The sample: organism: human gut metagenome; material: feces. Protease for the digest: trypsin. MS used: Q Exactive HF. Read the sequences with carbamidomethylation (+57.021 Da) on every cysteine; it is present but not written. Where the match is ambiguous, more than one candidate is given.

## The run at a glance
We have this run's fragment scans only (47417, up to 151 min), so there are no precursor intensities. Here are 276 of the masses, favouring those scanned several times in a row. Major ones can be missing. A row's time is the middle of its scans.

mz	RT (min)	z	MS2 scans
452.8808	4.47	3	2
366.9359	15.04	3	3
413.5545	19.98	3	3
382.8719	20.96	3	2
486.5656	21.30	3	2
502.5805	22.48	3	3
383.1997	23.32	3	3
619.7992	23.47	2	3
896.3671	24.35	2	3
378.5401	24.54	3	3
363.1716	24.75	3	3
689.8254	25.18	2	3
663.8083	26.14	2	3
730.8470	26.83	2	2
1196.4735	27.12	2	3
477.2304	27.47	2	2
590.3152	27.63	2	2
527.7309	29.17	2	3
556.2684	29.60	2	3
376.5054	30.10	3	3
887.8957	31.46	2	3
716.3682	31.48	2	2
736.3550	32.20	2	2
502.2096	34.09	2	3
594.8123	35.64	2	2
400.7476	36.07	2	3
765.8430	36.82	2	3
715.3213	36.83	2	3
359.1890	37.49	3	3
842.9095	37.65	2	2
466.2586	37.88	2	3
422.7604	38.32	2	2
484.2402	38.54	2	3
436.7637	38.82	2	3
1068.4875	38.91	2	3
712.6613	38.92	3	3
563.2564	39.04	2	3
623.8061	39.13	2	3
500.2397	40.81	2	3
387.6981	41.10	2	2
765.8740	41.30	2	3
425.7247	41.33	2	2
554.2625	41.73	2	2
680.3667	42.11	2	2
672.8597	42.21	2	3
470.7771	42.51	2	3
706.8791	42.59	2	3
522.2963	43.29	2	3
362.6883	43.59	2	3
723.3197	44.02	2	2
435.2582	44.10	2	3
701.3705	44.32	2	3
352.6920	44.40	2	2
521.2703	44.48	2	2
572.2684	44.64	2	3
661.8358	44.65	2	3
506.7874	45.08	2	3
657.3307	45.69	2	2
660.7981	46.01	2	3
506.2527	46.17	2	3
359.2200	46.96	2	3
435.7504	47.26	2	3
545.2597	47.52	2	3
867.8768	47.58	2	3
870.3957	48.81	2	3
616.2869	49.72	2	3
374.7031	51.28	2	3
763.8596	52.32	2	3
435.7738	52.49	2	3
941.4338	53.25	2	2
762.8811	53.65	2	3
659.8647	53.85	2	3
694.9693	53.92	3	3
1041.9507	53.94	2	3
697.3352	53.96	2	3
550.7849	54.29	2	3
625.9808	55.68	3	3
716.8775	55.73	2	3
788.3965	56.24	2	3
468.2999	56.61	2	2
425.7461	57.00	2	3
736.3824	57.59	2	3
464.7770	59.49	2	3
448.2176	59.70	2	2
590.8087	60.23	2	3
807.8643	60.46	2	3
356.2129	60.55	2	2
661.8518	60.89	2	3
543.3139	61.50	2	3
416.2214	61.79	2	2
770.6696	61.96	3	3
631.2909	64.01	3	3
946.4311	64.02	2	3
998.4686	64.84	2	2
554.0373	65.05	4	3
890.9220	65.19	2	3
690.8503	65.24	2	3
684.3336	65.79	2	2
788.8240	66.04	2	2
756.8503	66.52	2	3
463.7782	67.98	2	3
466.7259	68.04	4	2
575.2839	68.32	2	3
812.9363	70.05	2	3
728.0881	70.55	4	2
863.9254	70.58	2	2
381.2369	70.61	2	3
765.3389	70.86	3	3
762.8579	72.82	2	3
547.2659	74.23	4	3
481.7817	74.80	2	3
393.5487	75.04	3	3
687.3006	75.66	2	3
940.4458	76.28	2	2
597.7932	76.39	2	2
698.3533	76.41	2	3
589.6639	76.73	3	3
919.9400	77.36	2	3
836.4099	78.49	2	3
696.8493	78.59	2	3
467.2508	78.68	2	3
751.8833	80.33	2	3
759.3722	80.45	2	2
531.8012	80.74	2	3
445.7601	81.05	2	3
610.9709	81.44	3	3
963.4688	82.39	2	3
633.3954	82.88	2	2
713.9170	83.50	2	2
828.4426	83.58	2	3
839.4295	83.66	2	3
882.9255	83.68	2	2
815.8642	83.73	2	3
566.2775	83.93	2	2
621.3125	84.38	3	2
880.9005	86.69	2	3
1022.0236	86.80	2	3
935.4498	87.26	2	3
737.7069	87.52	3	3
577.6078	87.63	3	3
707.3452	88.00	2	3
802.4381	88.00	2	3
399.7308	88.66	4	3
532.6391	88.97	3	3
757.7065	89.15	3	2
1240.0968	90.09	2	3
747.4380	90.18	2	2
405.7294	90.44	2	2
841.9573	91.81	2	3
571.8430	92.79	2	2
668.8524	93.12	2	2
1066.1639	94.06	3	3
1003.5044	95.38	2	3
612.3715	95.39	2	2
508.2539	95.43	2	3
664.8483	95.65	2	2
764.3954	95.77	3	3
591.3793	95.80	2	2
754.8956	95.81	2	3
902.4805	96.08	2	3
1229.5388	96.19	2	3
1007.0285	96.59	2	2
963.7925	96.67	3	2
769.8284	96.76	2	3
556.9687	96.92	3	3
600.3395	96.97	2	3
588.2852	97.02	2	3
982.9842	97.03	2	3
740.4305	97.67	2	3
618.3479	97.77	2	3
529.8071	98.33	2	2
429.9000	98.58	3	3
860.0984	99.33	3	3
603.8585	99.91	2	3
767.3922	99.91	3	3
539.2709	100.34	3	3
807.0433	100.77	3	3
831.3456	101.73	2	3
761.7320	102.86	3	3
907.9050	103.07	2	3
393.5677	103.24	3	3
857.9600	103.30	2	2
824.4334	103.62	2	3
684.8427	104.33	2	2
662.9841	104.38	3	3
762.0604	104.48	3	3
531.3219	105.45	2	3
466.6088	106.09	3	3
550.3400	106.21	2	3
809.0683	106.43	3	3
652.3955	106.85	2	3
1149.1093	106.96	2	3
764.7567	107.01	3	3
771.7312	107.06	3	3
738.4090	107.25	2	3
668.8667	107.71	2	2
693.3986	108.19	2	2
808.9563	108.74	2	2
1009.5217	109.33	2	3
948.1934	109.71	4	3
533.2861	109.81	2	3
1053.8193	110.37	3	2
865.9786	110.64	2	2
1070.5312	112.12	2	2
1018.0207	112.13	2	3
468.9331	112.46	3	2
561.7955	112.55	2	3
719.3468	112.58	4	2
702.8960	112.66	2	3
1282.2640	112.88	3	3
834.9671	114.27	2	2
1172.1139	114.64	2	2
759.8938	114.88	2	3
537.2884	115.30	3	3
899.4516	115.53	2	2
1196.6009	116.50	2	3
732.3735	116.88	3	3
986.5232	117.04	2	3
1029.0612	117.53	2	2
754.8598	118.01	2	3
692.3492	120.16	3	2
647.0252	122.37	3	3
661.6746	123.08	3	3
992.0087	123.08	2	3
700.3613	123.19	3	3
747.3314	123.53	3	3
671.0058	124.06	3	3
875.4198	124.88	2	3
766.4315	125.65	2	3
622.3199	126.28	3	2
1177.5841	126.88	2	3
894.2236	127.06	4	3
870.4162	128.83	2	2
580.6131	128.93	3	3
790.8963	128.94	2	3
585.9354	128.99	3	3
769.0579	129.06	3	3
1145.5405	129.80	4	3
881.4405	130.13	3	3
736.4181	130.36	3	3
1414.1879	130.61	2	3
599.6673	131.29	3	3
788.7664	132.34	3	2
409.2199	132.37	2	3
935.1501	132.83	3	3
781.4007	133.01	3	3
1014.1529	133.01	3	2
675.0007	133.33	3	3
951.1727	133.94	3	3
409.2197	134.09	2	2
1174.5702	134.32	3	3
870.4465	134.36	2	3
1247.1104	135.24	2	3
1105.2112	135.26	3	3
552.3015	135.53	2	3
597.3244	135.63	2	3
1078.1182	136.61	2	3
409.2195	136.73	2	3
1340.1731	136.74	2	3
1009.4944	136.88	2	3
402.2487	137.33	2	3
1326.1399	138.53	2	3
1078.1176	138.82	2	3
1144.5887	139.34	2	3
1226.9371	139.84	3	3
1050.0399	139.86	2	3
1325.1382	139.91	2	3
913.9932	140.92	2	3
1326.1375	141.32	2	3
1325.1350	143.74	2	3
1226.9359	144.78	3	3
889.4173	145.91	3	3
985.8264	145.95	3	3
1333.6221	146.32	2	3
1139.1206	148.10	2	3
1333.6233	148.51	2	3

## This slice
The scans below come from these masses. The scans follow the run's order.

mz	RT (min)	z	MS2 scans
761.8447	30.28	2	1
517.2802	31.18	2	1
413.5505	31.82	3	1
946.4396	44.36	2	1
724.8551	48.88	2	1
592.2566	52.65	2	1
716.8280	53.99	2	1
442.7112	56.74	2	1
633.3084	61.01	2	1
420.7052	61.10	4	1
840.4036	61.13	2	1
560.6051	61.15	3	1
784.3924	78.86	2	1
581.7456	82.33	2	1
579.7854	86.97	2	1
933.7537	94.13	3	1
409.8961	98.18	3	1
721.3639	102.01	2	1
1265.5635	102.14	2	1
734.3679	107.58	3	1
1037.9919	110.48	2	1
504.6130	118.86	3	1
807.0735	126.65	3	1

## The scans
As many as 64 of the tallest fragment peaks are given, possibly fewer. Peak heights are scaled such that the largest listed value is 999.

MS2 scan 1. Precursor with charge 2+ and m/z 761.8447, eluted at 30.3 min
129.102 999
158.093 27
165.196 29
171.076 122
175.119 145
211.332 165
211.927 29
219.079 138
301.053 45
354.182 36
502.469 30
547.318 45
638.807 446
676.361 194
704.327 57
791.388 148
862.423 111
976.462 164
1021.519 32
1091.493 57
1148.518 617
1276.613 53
What each peak is: y1 +R (175.119); y5 (547.318); y6 +E (676.361); y7 +D (791.388); y8 +A (862.423); y9 +N (976.462); y10 +D (1091.493); y11 +G (1148.518); y12 +K (1276.613); y12²⁺ (638.807); y13²⁺ +M (704.327); y1-NH3 (158.093); a2 (219.079)
Suggested sequence: DMKGDNADETTGIR
Confidence: 0.99

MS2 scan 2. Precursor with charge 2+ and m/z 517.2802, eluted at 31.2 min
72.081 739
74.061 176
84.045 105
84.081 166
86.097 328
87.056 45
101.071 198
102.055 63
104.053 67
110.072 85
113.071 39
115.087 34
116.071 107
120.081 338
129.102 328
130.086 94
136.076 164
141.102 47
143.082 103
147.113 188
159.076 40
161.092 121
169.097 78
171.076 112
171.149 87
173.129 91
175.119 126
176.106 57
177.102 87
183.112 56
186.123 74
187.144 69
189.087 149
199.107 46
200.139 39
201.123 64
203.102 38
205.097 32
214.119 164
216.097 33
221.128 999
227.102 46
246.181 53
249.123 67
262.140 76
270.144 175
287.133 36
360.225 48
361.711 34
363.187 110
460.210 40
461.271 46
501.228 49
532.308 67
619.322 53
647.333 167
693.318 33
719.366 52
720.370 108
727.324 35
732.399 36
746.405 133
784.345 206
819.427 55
What each peak is: y1 +K (147.113); y2 +V (246.181); y3 +N (360.225); y4 +T (461.271); y5 +A (532.308); y6 +D (647.333); y7 +V (746.405); b2 +ST (189.087); y1-H2O (129.102); y1-NH3 (130.086); b2-H2O (171.076); b3-H2O (270.144); a2 (161.092); ATN internal (287.133); immonium V (72.081); immonium T (74.061); immonium K-NH3 (84.081); immonium N (87.056)
Suggested sequence: STVVDATNVK
Confidence: 0.99

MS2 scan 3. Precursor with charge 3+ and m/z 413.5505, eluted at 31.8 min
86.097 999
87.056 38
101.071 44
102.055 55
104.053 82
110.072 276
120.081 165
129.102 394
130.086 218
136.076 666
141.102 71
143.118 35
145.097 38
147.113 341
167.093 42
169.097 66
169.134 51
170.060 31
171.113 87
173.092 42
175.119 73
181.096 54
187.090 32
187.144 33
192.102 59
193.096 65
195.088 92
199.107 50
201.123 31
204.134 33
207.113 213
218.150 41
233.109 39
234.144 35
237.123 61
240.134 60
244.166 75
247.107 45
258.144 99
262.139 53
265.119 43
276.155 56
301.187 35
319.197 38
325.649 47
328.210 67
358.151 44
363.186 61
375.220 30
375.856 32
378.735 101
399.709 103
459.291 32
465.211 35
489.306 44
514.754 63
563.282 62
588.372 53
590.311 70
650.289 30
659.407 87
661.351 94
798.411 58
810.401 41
What each peak is: y1 +K (147.113); y2 +E (276.155); y3 +S (363.186); y5 +NL (590.311); y6 +A (661.351); y7 +H (798.411); y7²⁺ (399.709); y9²⁺ +TE (514.754); y10²⁺ +P (563.282); y10³⁺ (375.856); y1-H2O (129.102); y1-NH3 (130.086); y2-H2O (258.144); y3-H2O²⁺ (173.092); PT-CO internal (171.113); PT-H2O internal (181.096); PT internal (199.107); LS internal (201.123); PTEH internal (465.211); PTEHAN internal (650.289); immonium L/I (86.097); immonium N (87.056); immonium E (102.055); immonium H (110.072)
Suggested sequence: IPTEHANLSEK
Confidence: 0.99

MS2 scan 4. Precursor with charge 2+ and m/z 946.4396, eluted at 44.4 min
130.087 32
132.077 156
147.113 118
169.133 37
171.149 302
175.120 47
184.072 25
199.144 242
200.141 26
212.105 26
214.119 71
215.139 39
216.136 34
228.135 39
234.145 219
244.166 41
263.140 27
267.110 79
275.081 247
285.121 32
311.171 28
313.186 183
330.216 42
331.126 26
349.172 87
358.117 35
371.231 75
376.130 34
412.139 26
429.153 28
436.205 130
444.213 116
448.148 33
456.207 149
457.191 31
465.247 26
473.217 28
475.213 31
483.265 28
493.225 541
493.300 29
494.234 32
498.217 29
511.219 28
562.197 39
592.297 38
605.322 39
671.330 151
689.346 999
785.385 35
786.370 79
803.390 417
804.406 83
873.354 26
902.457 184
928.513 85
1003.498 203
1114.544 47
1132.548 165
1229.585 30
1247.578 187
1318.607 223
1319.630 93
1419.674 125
What each peak is: none made
Suggested sequence: unidentified

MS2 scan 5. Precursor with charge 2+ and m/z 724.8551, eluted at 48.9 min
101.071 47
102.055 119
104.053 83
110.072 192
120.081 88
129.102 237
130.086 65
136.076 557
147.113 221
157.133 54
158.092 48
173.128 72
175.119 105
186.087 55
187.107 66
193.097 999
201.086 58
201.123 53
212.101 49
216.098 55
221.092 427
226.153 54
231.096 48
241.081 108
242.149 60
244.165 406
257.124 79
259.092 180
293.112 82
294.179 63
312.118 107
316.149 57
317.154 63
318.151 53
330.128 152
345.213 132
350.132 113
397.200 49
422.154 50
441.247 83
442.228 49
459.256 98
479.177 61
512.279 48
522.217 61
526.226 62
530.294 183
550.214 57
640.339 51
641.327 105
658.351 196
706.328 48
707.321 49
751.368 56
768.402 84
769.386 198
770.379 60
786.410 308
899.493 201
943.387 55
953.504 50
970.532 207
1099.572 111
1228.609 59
What each peak is: y1 +K (147.113); y2 +P (244.165); y3 +T (345.213); y4 +N (459.256); y5 +A (530.294); y6 +Q (658.351); y7 +Q (786.410); y8 +I (899.493); y9 +A (970.532); y10 +E (1099.572); y11 +E (1228.609); b2 +GY (221.092); b3 +E (350.132); b4 +E (479.177); b5 +A (550.214); y1-H2O (129.102); y1-NH3 (130.086); y2-H2O (226.153); y4-H2O (441.247); y4-NH3 (442.228); y5-H2O (512.279); y6-H2O (640.339); y6-NH3 (641.327); y7-H2O (768.402); y7-NH3 (769.386); y9-NH3 (953.504); a2 (193.097); a5 (522.217); AN-CO internal (158.092); AN internal (186.087); EA internal (201.086); NT internal (216.098); EE-CO internal (231.096); EE-H2O internal (241.081); IQ internal (242.149); QQ internal (257.124); EE internal (259.092); YE internal (293.112); EEA-H2O internal (312.118); EEA internal (330.128); YEE internal (422.154); immonium Q (101.071); immonium E (102.055); immonium Y (136.076)
Suggested sequence: GYEEAIQQANTPK
Confidence: 0.99

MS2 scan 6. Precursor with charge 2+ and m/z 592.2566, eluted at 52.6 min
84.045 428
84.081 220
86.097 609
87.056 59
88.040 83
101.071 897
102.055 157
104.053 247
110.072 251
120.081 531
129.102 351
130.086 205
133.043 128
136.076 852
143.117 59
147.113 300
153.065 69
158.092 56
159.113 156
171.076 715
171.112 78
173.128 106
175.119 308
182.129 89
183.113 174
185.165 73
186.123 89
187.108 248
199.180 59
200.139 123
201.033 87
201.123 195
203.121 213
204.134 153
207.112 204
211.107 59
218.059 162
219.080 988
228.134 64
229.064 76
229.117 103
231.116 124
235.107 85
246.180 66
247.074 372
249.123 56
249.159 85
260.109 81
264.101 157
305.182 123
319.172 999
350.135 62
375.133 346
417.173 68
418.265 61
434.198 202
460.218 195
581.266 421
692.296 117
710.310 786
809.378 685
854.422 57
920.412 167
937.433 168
What each peak is: y1 +R (175.119); y3 +GS (319.172); y4 +D (434.198); y5 +F (581.266); y6 +E (710.310); y7 +V (809.378); y8 +Q (937.433); b2 +DM (247.074); b3 +Q (375.133); y1-NH3 (158.092); y4-NH3 (417.173); y6-H2O (692.296); y8-NH3 (920.412); y8-H2O²⁺ (460.218); b2-H2O (229.064); a1 (88.040); a2 (219.080); QV-CO internal (200.139); VE-CO internal (201.123); VE-H2O internal (211.107); QV internal (228.134); VE internal (229.117); immonium E-H2O (84.045); immonium Q (101.071); immonium E (102.055); immonium M (104.053); immonium F (120.081)
Suggested sequence: DMQVEFDGSR
Confidence: 0.99

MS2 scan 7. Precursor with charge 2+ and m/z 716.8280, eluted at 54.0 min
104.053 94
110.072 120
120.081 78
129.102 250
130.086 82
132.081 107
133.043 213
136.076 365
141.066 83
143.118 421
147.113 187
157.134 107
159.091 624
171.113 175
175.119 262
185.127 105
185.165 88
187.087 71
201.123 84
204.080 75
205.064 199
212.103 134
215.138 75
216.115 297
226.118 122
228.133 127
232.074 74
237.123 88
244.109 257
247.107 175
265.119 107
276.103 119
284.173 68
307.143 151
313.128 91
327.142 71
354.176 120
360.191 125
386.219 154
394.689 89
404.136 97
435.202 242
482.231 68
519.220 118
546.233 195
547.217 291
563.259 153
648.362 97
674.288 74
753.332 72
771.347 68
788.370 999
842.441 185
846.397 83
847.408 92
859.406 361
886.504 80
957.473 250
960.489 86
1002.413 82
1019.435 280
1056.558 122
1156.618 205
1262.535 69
What each peak is: y1 +K (147.113); y2 +C (307.143); y4 +GA (435.202); y5 +Q (563.259); y7 +PQ (788.370); y7²⁺ (394.689); y8 +A (859.406); y9 +C (1019.435); y11 +GW (1262.535); b2 +GI (171.113); b3 +G (228.133); y1-H2O (129.102); y1-NH3 (130.086); y5-NH3 (546.233); y6-NH3 (674.288); y7-NH3 (771.347); y9-NH3 (1002.413); a2 (143.118); CA-CO internal (204.080); GW-CO internal (216.115); PQ internal (226.118); CA internal (232.074); GW internal (244.109); PQQ internal (354.176); GWC internal (404.136); PQQGA internal (482.231); immonium C(cam) (133.043); immonium W (159.091)
Suggested sequence: GIGWCAPQQGACK
Confidence: 0.99

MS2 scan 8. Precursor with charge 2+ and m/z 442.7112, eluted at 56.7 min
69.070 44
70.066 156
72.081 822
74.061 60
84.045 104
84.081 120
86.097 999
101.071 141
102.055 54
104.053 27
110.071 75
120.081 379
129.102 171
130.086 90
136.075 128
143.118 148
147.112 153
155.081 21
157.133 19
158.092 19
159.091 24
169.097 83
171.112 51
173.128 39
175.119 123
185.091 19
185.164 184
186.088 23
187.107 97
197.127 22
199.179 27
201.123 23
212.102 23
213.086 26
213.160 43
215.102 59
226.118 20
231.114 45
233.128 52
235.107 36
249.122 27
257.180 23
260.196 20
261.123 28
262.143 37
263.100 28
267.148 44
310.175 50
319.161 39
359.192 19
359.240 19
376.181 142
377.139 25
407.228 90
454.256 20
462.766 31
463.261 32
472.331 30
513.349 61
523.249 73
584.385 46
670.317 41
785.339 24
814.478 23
What each peak is: y1 +K (147.112); y2 +D (262.143); y3 +G (319.161); y4 +G (376.181); y5 +F (523.249); y6 +F (670.317); y7 +D (785.339); b2 +VD (215.102); y1-H2O (129.102); y1-NH3 (130.086); a2 (187.107); immonium V (72.081); immonium K-NH3 (84.081); immonium F (120.081)
Suggested sequence: VDFFGGDK
Confidence: 0.99

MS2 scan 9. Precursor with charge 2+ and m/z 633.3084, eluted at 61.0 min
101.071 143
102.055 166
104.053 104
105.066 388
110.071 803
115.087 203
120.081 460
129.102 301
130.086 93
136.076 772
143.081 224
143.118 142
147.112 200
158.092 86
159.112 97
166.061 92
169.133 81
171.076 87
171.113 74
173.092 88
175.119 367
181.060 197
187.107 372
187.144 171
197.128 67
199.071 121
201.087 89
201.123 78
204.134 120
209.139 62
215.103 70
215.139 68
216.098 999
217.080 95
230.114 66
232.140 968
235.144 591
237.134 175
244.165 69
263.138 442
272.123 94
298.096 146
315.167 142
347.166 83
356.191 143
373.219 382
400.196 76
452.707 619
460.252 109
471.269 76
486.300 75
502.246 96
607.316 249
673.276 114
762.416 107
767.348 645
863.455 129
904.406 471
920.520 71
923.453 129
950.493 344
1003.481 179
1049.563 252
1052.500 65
What each peak is: y1 +R (175.119); y2 +G (232.140); y3 +D (347.166); y4 +L (460.252); y5 +F (607.316); y6 +C (767.348); y7 +H (904.406); y7²⁺ (452.707); y8 +V (1003.481); y8²⁺ (502.246); b2 +VY (263.138); y1-NH3 (158.092); a2 (235.144); VH-CO internal (209.139); VH internal (237.134); HC internal (298.096); YVH internal (400.196); immonium H (110.071); immonium F (120.081); immonium Y (136.076)
Suggested sequence: VYVHCFLDGR
Confidence: 0.99

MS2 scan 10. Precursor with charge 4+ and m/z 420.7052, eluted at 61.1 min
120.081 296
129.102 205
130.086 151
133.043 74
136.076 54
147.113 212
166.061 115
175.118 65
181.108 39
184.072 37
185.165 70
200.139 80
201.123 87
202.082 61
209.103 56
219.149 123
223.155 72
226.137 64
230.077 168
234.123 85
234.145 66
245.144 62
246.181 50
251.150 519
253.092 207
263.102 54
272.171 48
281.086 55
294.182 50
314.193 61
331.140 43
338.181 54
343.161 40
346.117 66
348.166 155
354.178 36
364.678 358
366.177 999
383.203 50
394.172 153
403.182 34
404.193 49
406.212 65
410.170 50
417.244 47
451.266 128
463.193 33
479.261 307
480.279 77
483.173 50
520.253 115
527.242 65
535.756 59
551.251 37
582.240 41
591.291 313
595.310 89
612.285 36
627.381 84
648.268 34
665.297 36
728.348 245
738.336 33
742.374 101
What each peak is: y1 +K (147.113); y2 +V (246.181); y3 +C (406.212); y4 +N (520.253); y5 +A (591.291); y6 +H (728.348); y6²⁺ (364.678); y9²⁺ +NDI (535.756); b2 +LH (251.150); b3 +D (366.177); b4 +I (479.261); y1-H2O (129.102); y1-NH3 (130.086); y9-NH3²⁺ (527.242); b3-H2O (348.166); a2 (223.155); a3 (338.181); a4 (451.266); HA-CO internal (181.108); ND-CO internal (202.082); HA internal (209.103); ND internal (230.077); HD internal (253.092); NDI internal (343.161); ANC internal (346.117); HANC internal (483.173); immonium C(cam) (133.043)
Suggested sequence: LHDIMNDIHANCVK
Confidence: 0.99

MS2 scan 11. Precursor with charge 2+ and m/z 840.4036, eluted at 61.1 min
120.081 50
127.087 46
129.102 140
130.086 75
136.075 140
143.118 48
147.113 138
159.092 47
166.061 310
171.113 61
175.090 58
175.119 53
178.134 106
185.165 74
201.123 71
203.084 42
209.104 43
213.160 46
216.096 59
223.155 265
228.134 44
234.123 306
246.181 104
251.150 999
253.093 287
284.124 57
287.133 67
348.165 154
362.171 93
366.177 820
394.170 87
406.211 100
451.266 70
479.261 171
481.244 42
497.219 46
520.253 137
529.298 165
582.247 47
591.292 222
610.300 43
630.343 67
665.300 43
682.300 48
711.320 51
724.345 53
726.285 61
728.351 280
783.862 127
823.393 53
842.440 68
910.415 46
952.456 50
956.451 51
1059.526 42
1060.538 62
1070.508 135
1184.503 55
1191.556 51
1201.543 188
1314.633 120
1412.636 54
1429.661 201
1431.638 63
Same neutral mass as scan 10, at another charge and at about the same time. The peaks in common include scan 10's b3, b4, y1, y2, y3, y4, y5 and y6.
What each peak is: y1 +K (147.113); y2 +V (246.181); y3 +C (406.211); y4 +N (520.253); y5 +A (591.292); y6 +H (728.351); y9 +NDI (1070.508); y10 +M (1201.543); y11 +I (1314.633); y12 +D (1429.661); y13²⁺ +H (783.862); b2 +LH (251.150); b3 +D (366.177); b4 +I (479.261); b5 +M (610.300); b6 +N (724.345); b8 +DI (952.456); y1-H2O (129.102); y1-NH3 (130.086); y6-NH3 (711.320); y12-NH3 (1412.636); b3-H2O (348.165); a2 (223.155); a4 (451.266); HA internal (209.104); HD internal (253.093); HDIM internal (497.219)
Suggested sequence: LHDIMNDIHANCVK
Confidence: 0.99

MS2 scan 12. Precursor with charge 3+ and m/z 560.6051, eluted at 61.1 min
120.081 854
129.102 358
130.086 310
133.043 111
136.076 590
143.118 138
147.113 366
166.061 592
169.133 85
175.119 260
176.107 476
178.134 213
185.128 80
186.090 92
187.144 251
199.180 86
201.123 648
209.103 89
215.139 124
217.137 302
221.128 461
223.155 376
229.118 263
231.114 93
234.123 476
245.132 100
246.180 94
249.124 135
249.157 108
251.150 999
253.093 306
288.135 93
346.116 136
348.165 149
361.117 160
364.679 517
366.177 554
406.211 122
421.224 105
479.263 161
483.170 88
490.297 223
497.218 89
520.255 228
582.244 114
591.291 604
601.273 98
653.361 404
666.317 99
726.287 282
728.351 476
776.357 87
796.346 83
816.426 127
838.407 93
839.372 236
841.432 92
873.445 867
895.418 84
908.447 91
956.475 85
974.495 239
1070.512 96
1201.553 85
Same neutral mass as scan 11, in a different charge state and at about the same time. Shared peaks include scan 11's y1, y2, y3, y4, y5, y6, y9 and y10.
What each peak is: y1 +K (147.113); y2 +V (246.180); y3 +C (406.211); y4 +N (520.255); y5 +A (591.291); y6 +H (728.351); y6²⁺ (364.679); y7 +I (841.432); y7²⁺ (421.224); y9 +ND (1070.512); y10 +M (1201.553); y10²⁺ (601.273); b2 +LH (251.150); b3 +D (366.177); b4 +I (479.263); b7 +MND (839.372); y1-H2O (129.102); y1-NH3 (130.086); b3-H2O (348.165); a2 (223.155); ANC internal (346.116); MND internal (361.117); HDIM internal (497.218); immonium C(cam) (133.043)
Suggested sequence: LHDIMNDIHANCVK
Confidence: 0.99

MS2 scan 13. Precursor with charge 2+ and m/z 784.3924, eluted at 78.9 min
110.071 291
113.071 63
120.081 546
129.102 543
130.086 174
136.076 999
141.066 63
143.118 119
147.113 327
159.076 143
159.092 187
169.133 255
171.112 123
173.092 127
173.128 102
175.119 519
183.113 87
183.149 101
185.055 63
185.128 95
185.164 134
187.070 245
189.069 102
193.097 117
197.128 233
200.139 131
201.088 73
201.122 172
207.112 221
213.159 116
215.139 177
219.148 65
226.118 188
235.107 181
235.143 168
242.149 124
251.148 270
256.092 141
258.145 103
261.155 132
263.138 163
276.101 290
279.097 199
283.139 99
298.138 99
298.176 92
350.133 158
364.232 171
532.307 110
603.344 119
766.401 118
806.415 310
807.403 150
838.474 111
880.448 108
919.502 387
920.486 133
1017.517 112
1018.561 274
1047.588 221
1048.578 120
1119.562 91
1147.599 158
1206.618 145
What each peak is: y1 +R (175.119); y6 (806.415); y7 +L (919.502); y8 +V (1018.561); y9 +E (1147.599); b2 +GE (187.070); b3-H2O (256.092); a2 (159.076); immonium F (120.081)
Suggested sequence: GESFEVLCETIKR
Confidence: 0.90

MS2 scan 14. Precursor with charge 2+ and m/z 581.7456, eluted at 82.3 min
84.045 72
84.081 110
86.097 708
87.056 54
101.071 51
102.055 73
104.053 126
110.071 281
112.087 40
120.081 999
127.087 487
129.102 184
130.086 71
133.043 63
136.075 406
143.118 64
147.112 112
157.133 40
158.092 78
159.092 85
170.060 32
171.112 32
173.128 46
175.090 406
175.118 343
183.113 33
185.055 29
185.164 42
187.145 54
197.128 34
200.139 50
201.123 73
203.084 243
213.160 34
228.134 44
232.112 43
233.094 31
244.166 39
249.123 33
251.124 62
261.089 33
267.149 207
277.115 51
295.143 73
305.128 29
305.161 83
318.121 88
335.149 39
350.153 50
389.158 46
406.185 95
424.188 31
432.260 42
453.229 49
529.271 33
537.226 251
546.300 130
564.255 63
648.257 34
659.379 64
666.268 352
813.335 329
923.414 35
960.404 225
What each peak is: y1 +R (175.118); y2 +C (335.149); y3 +A (406.185); y4 +M (537.226); y5 +E (666.268); y6 +F (813.335); y7 +F (960.404); b2 +AM (203.084); b3 +F (350.153); y1-NH3 (158.092); y2-NH3 (318.121); y3-NH3 (389.158); y5-H2O (648.257); a2 (175.090); EM-CO internal (233.094); EM internal (261.089); FF-CO internal (267.149); FF internal (295.143); FFE internal (424.188); immonium E-H2O (84.045); immonium E (102.055); immonium M (104.053); immonium R-NH3 (112.087); immonium F (120.081); immonium C(cam) (133.043)
Suggested sequence: AMFFEMACR
Confidence: 0.99

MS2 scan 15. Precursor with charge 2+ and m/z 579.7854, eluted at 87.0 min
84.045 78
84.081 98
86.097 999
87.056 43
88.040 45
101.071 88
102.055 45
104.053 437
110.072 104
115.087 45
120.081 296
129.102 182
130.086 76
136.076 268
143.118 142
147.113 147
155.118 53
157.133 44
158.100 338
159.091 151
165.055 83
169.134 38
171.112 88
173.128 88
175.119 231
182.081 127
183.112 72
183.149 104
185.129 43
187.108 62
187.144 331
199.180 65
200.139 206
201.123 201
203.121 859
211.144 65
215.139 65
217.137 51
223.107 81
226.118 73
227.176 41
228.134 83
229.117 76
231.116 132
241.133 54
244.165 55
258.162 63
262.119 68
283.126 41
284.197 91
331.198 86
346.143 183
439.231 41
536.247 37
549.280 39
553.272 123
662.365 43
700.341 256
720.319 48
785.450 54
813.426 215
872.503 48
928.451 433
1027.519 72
What each peak is: y1 +R (175.119); y3 +YT (439.231); y4 +N (553.272); y5 +F (700.341); y6 +L (813.426); y7 +D (928.451); y8 +V (1027.519); b2 +MV (231.116); b3 +D (346.143); y4-NH3 (536.247); a2 (203.121); DL-CO internal (201.123); DL internal (229.117); FN internal (262.119); immonium L/I (86.097); immonium N (87.056); immonium D (88.040); immonium M (104.053); immonium F (120.081); immonium Y (136.076)
Suggested sequence: MVDLFNYTR
Confidence: 0.99

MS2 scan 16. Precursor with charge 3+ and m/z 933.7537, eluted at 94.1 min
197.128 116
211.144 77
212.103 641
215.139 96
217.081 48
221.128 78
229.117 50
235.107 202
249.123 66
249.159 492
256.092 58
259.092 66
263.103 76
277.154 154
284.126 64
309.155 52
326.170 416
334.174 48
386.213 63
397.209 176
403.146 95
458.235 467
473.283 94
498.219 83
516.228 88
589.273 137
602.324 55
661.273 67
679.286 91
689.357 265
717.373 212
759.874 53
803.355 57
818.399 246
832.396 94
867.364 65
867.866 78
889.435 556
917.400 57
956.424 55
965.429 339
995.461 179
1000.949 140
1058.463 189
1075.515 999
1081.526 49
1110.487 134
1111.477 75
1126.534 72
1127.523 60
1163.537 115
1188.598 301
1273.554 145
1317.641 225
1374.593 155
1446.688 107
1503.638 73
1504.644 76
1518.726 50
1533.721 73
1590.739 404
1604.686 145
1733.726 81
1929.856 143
What each peak is: y4 (458.235); y5 +M (589.273); y6 +K (717.373); y7 +D (832.396); y8 +Y (995.461); y9 +D (1110.487); y10 +Y (1273.554); y11 +T (1374.593); y12 +E (1503.638); y13 +T (1604.686); y14 +E (1733.726); y14²⁺ (867.364); y16 +PV (1929.856); y16²⁺ (965.429); y17²⁺ +A (1000.949); y18²⁺ +D (1058.463); y20²⁺ +PI (1163.537); b2 +DF (263.103); y11-NH3²⁺ (679.286); y16-H2O²⁺ (956.424); a2 (235.107); DAP internal (284.126); PNP internal (309.155); PID internal (326.170); PIDA internal (397.209); y14²⁺ iso1 (867.866); y12 iso1 (1504.644)
Suggested sequence: DFPNPIDAPVETETYDYDKMPADR
Confidence: 0.99

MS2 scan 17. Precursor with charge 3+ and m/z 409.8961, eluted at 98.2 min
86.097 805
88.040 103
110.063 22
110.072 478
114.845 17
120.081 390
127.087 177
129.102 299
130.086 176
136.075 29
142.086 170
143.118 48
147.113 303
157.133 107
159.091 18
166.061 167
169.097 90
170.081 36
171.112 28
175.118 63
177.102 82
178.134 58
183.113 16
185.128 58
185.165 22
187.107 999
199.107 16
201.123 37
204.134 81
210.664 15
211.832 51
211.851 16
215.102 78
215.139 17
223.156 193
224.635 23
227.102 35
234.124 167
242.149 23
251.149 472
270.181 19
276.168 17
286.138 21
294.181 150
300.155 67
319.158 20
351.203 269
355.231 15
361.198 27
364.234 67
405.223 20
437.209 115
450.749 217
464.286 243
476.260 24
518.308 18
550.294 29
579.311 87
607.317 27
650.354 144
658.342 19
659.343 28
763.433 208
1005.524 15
What each peak is: y1 +K (147.113); y2 +F (294.181); y3 +G (351.203); y4 +L (464.286); y5 +D (579.311); y6 +A (650.354); y7 +L (763.433); y8²⁺ +H (450.749); b2 +DV (215.102); y1-H2O (129.102); y1-NH3 (130.086); y2-H2O (276.168); a1 (88.040); a2 (187.107); LG-CO internal (143.118); LA-CO internal (157.133); LG internal (171.112); LA internal (185.128); LH-CO internal (223.156); LH internal (251.149); DLG internal (286.138); LAD internal (300.155); LHL internal (364.234); immonium L/I (86.097); immonium H (110.072); immonium F (120.081)
Suggested sequence: DVLHLADLGFK
Confidence: 0.99

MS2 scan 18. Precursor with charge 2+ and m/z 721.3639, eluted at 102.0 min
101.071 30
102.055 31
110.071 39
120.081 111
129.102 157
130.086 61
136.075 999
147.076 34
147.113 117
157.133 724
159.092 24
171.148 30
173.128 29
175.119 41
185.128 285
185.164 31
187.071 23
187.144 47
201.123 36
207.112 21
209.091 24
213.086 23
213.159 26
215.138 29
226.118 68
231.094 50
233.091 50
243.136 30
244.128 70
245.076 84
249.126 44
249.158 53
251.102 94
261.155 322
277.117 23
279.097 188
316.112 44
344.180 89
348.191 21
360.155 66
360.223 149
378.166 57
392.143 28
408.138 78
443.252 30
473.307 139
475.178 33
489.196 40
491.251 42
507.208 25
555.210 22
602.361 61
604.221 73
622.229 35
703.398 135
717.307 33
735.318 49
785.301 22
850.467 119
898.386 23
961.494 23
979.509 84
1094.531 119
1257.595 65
What each peak is: y1 +K (147.113); y2 +N (261.155); y3 +V (360.223); y4 +L (473.307); y6 +TE (703.398); y7 +F (850.467); y8 +E (979.509); y9 +D (1094.531); y10 +Y (1257.595); b2 +AL (185.128); b3 +Y (348.191); y1-H2O (129.102); y1-NH3 (130.086); y2-NH3 (244.128); y8-H2O (961.494); a2 (157.133); LV-CO internal (185.164); LV internal (213.159); DE internal (245.076); YD-CO internal (251.102); EF internal (277.117); YD internal (279.097); TEL internal (344.180); EFT-H2O internal (360.155); EFT internal (378.166); DEF internal (392.143); YDE internal (408.138); TELV internal (443.252); FTEL internal (491.251); EFTE internal (507.208); YDEF internal (555.210); immonium E (102.055); immonium F (120.081); immonium Y (136.075)
Suggested sequence: ALYDEFTELVNK
Confidence: 0.99

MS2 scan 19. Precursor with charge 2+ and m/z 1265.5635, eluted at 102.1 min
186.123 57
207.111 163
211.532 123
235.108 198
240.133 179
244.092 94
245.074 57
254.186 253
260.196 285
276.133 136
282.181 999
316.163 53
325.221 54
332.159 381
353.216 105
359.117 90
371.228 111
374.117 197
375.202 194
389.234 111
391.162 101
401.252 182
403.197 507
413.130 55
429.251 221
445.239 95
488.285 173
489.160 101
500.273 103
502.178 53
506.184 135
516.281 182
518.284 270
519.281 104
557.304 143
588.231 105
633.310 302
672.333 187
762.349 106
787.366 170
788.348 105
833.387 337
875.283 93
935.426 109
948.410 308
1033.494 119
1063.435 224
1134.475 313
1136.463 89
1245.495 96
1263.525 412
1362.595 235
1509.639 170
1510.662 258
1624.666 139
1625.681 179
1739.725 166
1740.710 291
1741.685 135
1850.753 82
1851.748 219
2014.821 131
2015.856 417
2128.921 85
What each peak is: y2 +IK (260.196); y3 +E (389.234); y4 +E (518.284); y5 +D (633.310); y6 +E (762.349); y7 +A (833.387); y8 +D (948.410); y9 +D (1063.435); y10 +A (1134.475); y11 +E (1263.525); y12 +V (1362.595); y13 +F (1509.639); y14 +D (1624.666); y15 +D (1739.725); y17 +FQ (2014.821); b2 +YA (235.108); b3 +P (332.159); b4 +A (403.197); b5 +I (516.281); y3-H2O (371.228); y4-H2O (500.273); y11-H2O (1245.495); y16-NH3 (1850.753); a2 (207.111); a4 (375.202); a5 (488.285); APA internal (240.133); QD internal (244.092); ED internal (245.074); FQ internal (276.133); PAI internal (282.181); APAI internal (353.216); QDD internal (359.117); EDE internal (374.117); FQD internal (391.162); PAIF internal (429.251); FQDD internal (506.184); PAIFQ internal (557.304); PAIFQD internal (672.333); y14 iso1 (1625.681)
Suggested sequence: YAPAIFQDDFVEADDAEDEEIK
Confidence: 0.99

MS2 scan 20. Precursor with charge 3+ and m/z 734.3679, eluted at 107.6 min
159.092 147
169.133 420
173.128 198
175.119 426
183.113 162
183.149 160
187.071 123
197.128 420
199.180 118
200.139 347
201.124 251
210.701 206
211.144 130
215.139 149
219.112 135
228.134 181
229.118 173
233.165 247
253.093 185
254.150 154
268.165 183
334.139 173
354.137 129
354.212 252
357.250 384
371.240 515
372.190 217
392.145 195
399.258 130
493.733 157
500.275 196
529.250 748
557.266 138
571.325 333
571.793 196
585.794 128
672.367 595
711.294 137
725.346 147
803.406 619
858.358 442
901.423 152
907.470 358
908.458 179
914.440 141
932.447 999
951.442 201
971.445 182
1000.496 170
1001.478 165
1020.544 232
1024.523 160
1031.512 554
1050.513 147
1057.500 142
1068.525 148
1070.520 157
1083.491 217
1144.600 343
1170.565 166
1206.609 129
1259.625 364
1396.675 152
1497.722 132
What each peak is: y1 +R (175.119); y3 +PV (371.240); y4 +E (500.275); y5 +A (571.325); y6 +T (672.367); y7 +M (803.406); y8 +E (932.447); y9 +V (1031.512); y10 +L (1144.600); y11 +D (1259.625); y12 +H (1396.675); y13 +T (1497.722); y17²⁺ (1001.478); b2 +AK (200.139); b9 (1057.500); b9²⁺ (529.250); b10 +L (1170.565); b10²⁺ (585.794); y3-NH3 (354.212); y8-H2O (914.440); b2-NH3 (183.113); PV-CO internal (169.133); PV internal (197.128); DL-CO internal (201.124); LT internal (215.139); DL internal (229.118); HD internal (253.093); THD internal (354.137); FDE internal (392.145)
Suggested sequence: AKFDELTHDLVEMTAEPVR
Confidence: 0.99

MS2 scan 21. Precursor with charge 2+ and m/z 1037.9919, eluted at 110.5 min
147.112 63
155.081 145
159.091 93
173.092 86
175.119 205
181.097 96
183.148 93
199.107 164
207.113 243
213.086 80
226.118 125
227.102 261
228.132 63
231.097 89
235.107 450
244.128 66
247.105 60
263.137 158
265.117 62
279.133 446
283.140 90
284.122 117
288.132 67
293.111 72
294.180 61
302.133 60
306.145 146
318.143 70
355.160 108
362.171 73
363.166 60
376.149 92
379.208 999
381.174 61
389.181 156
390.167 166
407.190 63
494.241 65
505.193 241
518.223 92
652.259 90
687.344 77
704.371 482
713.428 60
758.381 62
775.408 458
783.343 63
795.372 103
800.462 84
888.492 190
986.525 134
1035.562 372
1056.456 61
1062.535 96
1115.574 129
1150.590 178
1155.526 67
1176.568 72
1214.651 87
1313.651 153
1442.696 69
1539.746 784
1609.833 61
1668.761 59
What each peak is: y1 +R (175.119); y3 +GF (379.208); y4 +D (494.241); y6 +PI (704.371); y7 +A (775.408); y8 +I (888.492); y9 +F (1035.562); y10 +D (1150.590); y11 +Y (1313.651); y12 +E (1442.696); y13 +P (1539.746); b2 +YA (235.107); b3 +A (306.145); b4 +T (407.190); y6-NH3 (687.344); y7-NH3 (758.381); b3-H2O (288.132); b4-H2O (389.181); b5-H2O (518.223); a2 (207.113); AT-H2O internal (155.081); AT internal (173.092); EP-CO internal (199.107); TE-H2O internal (213.086); AAT-H2O internal (226.118); EP internal (227.102); TE internal (231.097); AAT internal (244.128); EY-CO internal (265.117); ATE-H2O internal (284.122); EY internal (293.111); ATE internal (302.133); PEY internal (390.167); PEYD internal (505.193); PEYDF internal (652.259)
Suggested sequence: YAATEPEYDFIAPIDGFR
Confidence: 0.99

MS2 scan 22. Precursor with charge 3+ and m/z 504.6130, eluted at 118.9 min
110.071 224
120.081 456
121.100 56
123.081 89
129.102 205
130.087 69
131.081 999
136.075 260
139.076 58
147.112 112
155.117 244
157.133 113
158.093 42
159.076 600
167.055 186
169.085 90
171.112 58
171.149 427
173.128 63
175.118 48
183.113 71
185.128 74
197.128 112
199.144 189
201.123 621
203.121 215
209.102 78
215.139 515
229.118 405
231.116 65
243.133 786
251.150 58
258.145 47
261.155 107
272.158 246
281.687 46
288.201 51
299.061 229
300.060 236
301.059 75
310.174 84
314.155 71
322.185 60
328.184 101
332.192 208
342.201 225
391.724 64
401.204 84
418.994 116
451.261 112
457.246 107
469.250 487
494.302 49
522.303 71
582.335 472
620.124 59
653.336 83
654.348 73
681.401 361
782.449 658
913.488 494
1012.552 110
What each peak is: y1 +K (147.112); y3 +GG (261.155); y3²⁺ (131.081); y4 +A (332.192); y5 +H (469.250); y6 +L (582.335); y7 +V (681.401); y8 +T (782.449); y8²⁺ (391.724); y9 +M (913.488); y9²⁺ (457.246); y10 +V (1012.552); b2 +SA (159.076); b3 +L (272.158); b4 +E (401.204); y1-H2O (129.102); y1-NH3 (130.087); AL-CO internal (157.133); VV-CO internal (171.149); TV-CO internal (173.128); TV-H2O internal (183.113); AL internal (185.128); VV internal (199.144); TV internal (201.123); VM-CO internal (203.121); HA internal (209.102); LE-CO internal (215.139); EV internal (229.118); VM internal (231.116); LE internal (243.133); LH internal (251.150); EVV-H2O internal (310.174); LHA internal (322.185); EVV internal (328.184); LEV internal (342.201); TVLH internal (451.261); immonium H (110.071)
Suggested sequence: SALEVVMTVLHAGGK
Confidence: 0.99

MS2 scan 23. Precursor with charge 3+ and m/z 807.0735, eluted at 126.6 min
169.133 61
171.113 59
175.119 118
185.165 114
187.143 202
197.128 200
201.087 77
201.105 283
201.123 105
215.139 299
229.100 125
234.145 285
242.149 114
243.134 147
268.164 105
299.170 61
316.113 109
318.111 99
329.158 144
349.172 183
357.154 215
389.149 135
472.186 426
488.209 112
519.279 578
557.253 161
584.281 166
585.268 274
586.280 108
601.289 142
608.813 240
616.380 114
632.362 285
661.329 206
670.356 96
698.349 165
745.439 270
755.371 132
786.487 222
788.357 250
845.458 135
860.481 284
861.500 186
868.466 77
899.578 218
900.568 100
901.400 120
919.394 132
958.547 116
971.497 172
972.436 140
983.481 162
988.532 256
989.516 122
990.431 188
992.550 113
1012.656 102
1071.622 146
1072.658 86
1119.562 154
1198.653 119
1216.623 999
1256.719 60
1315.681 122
What each peak is: y2 +SK (234.145); y3 +D (349.172); y5 +GL (519.279); y6 +L (632.362); y7 +L (745.439); y8 +D (860.481); y9 +Q (988.532); y10 +M (1119.562); y11 +P (1216.623); y11²⁺ (608.813); y12 +V (1315.681); b3 +AAW (329.158); b8 (788.357); b9 +M (919.394); b10 +A (990.431); y9-NH3 (971.497); b6-H2O (584.281); b9-H2O (901.400); b10-H2O (972.436); VP-CO internal (169.133); VA internal (171.113); VP internal (197.128); PM-CO internal (201.105); PM internal (229.100); ADM internal (318.111); ADMA internal (389.149); PMQD internal (472.186); PMQDL internal (585.268); PMQDLL internal (698.349)
Suggested sequence: AAWSSVADMAIVPMQDLLGLDSK via the M+1 peak
Confidence: 0.99

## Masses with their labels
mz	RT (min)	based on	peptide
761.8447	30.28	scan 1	DMKGDNADETTGIR
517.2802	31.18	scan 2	STVVDATNVK
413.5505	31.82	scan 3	IPTEHANLSEK
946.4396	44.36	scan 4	unlabelled
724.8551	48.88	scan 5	GYEEAIQQANTPK
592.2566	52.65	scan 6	DMQVEFDGSR
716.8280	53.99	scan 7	GIGWCAPQQGACK
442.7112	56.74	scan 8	VDFFGGDK
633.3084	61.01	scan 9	VYVHCFLDGR
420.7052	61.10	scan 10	LHDIMNDIHANCVK
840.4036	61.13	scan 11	LHDIMNDIHANCVK
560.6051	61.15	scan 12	LHDIMNDIHANCVK
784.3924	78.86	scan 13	GESFEVLCETIKR
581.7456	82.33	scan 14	AMFFEMACR
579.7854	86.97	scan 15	MVDLFNYTR
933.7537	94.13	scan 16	DFPNPIDAPVETETYDYDKMPADR
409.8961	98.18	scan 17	DVLHLADLGFK
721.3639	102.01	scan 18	ALYDEFTELVNK
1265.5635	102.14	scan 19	YAPAIFQDDFVEADDAEDEEIK
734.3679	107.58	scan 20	AKFDELTHDLVEMTAEPVR
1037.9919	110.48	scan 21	YAATEPEYDFIAPIDGFR
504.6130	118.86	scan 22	SALEVVMTVLHAGGK
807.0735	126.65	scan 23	AAWSSVADMAIVPMQDLLGLDSK via the M+1 peak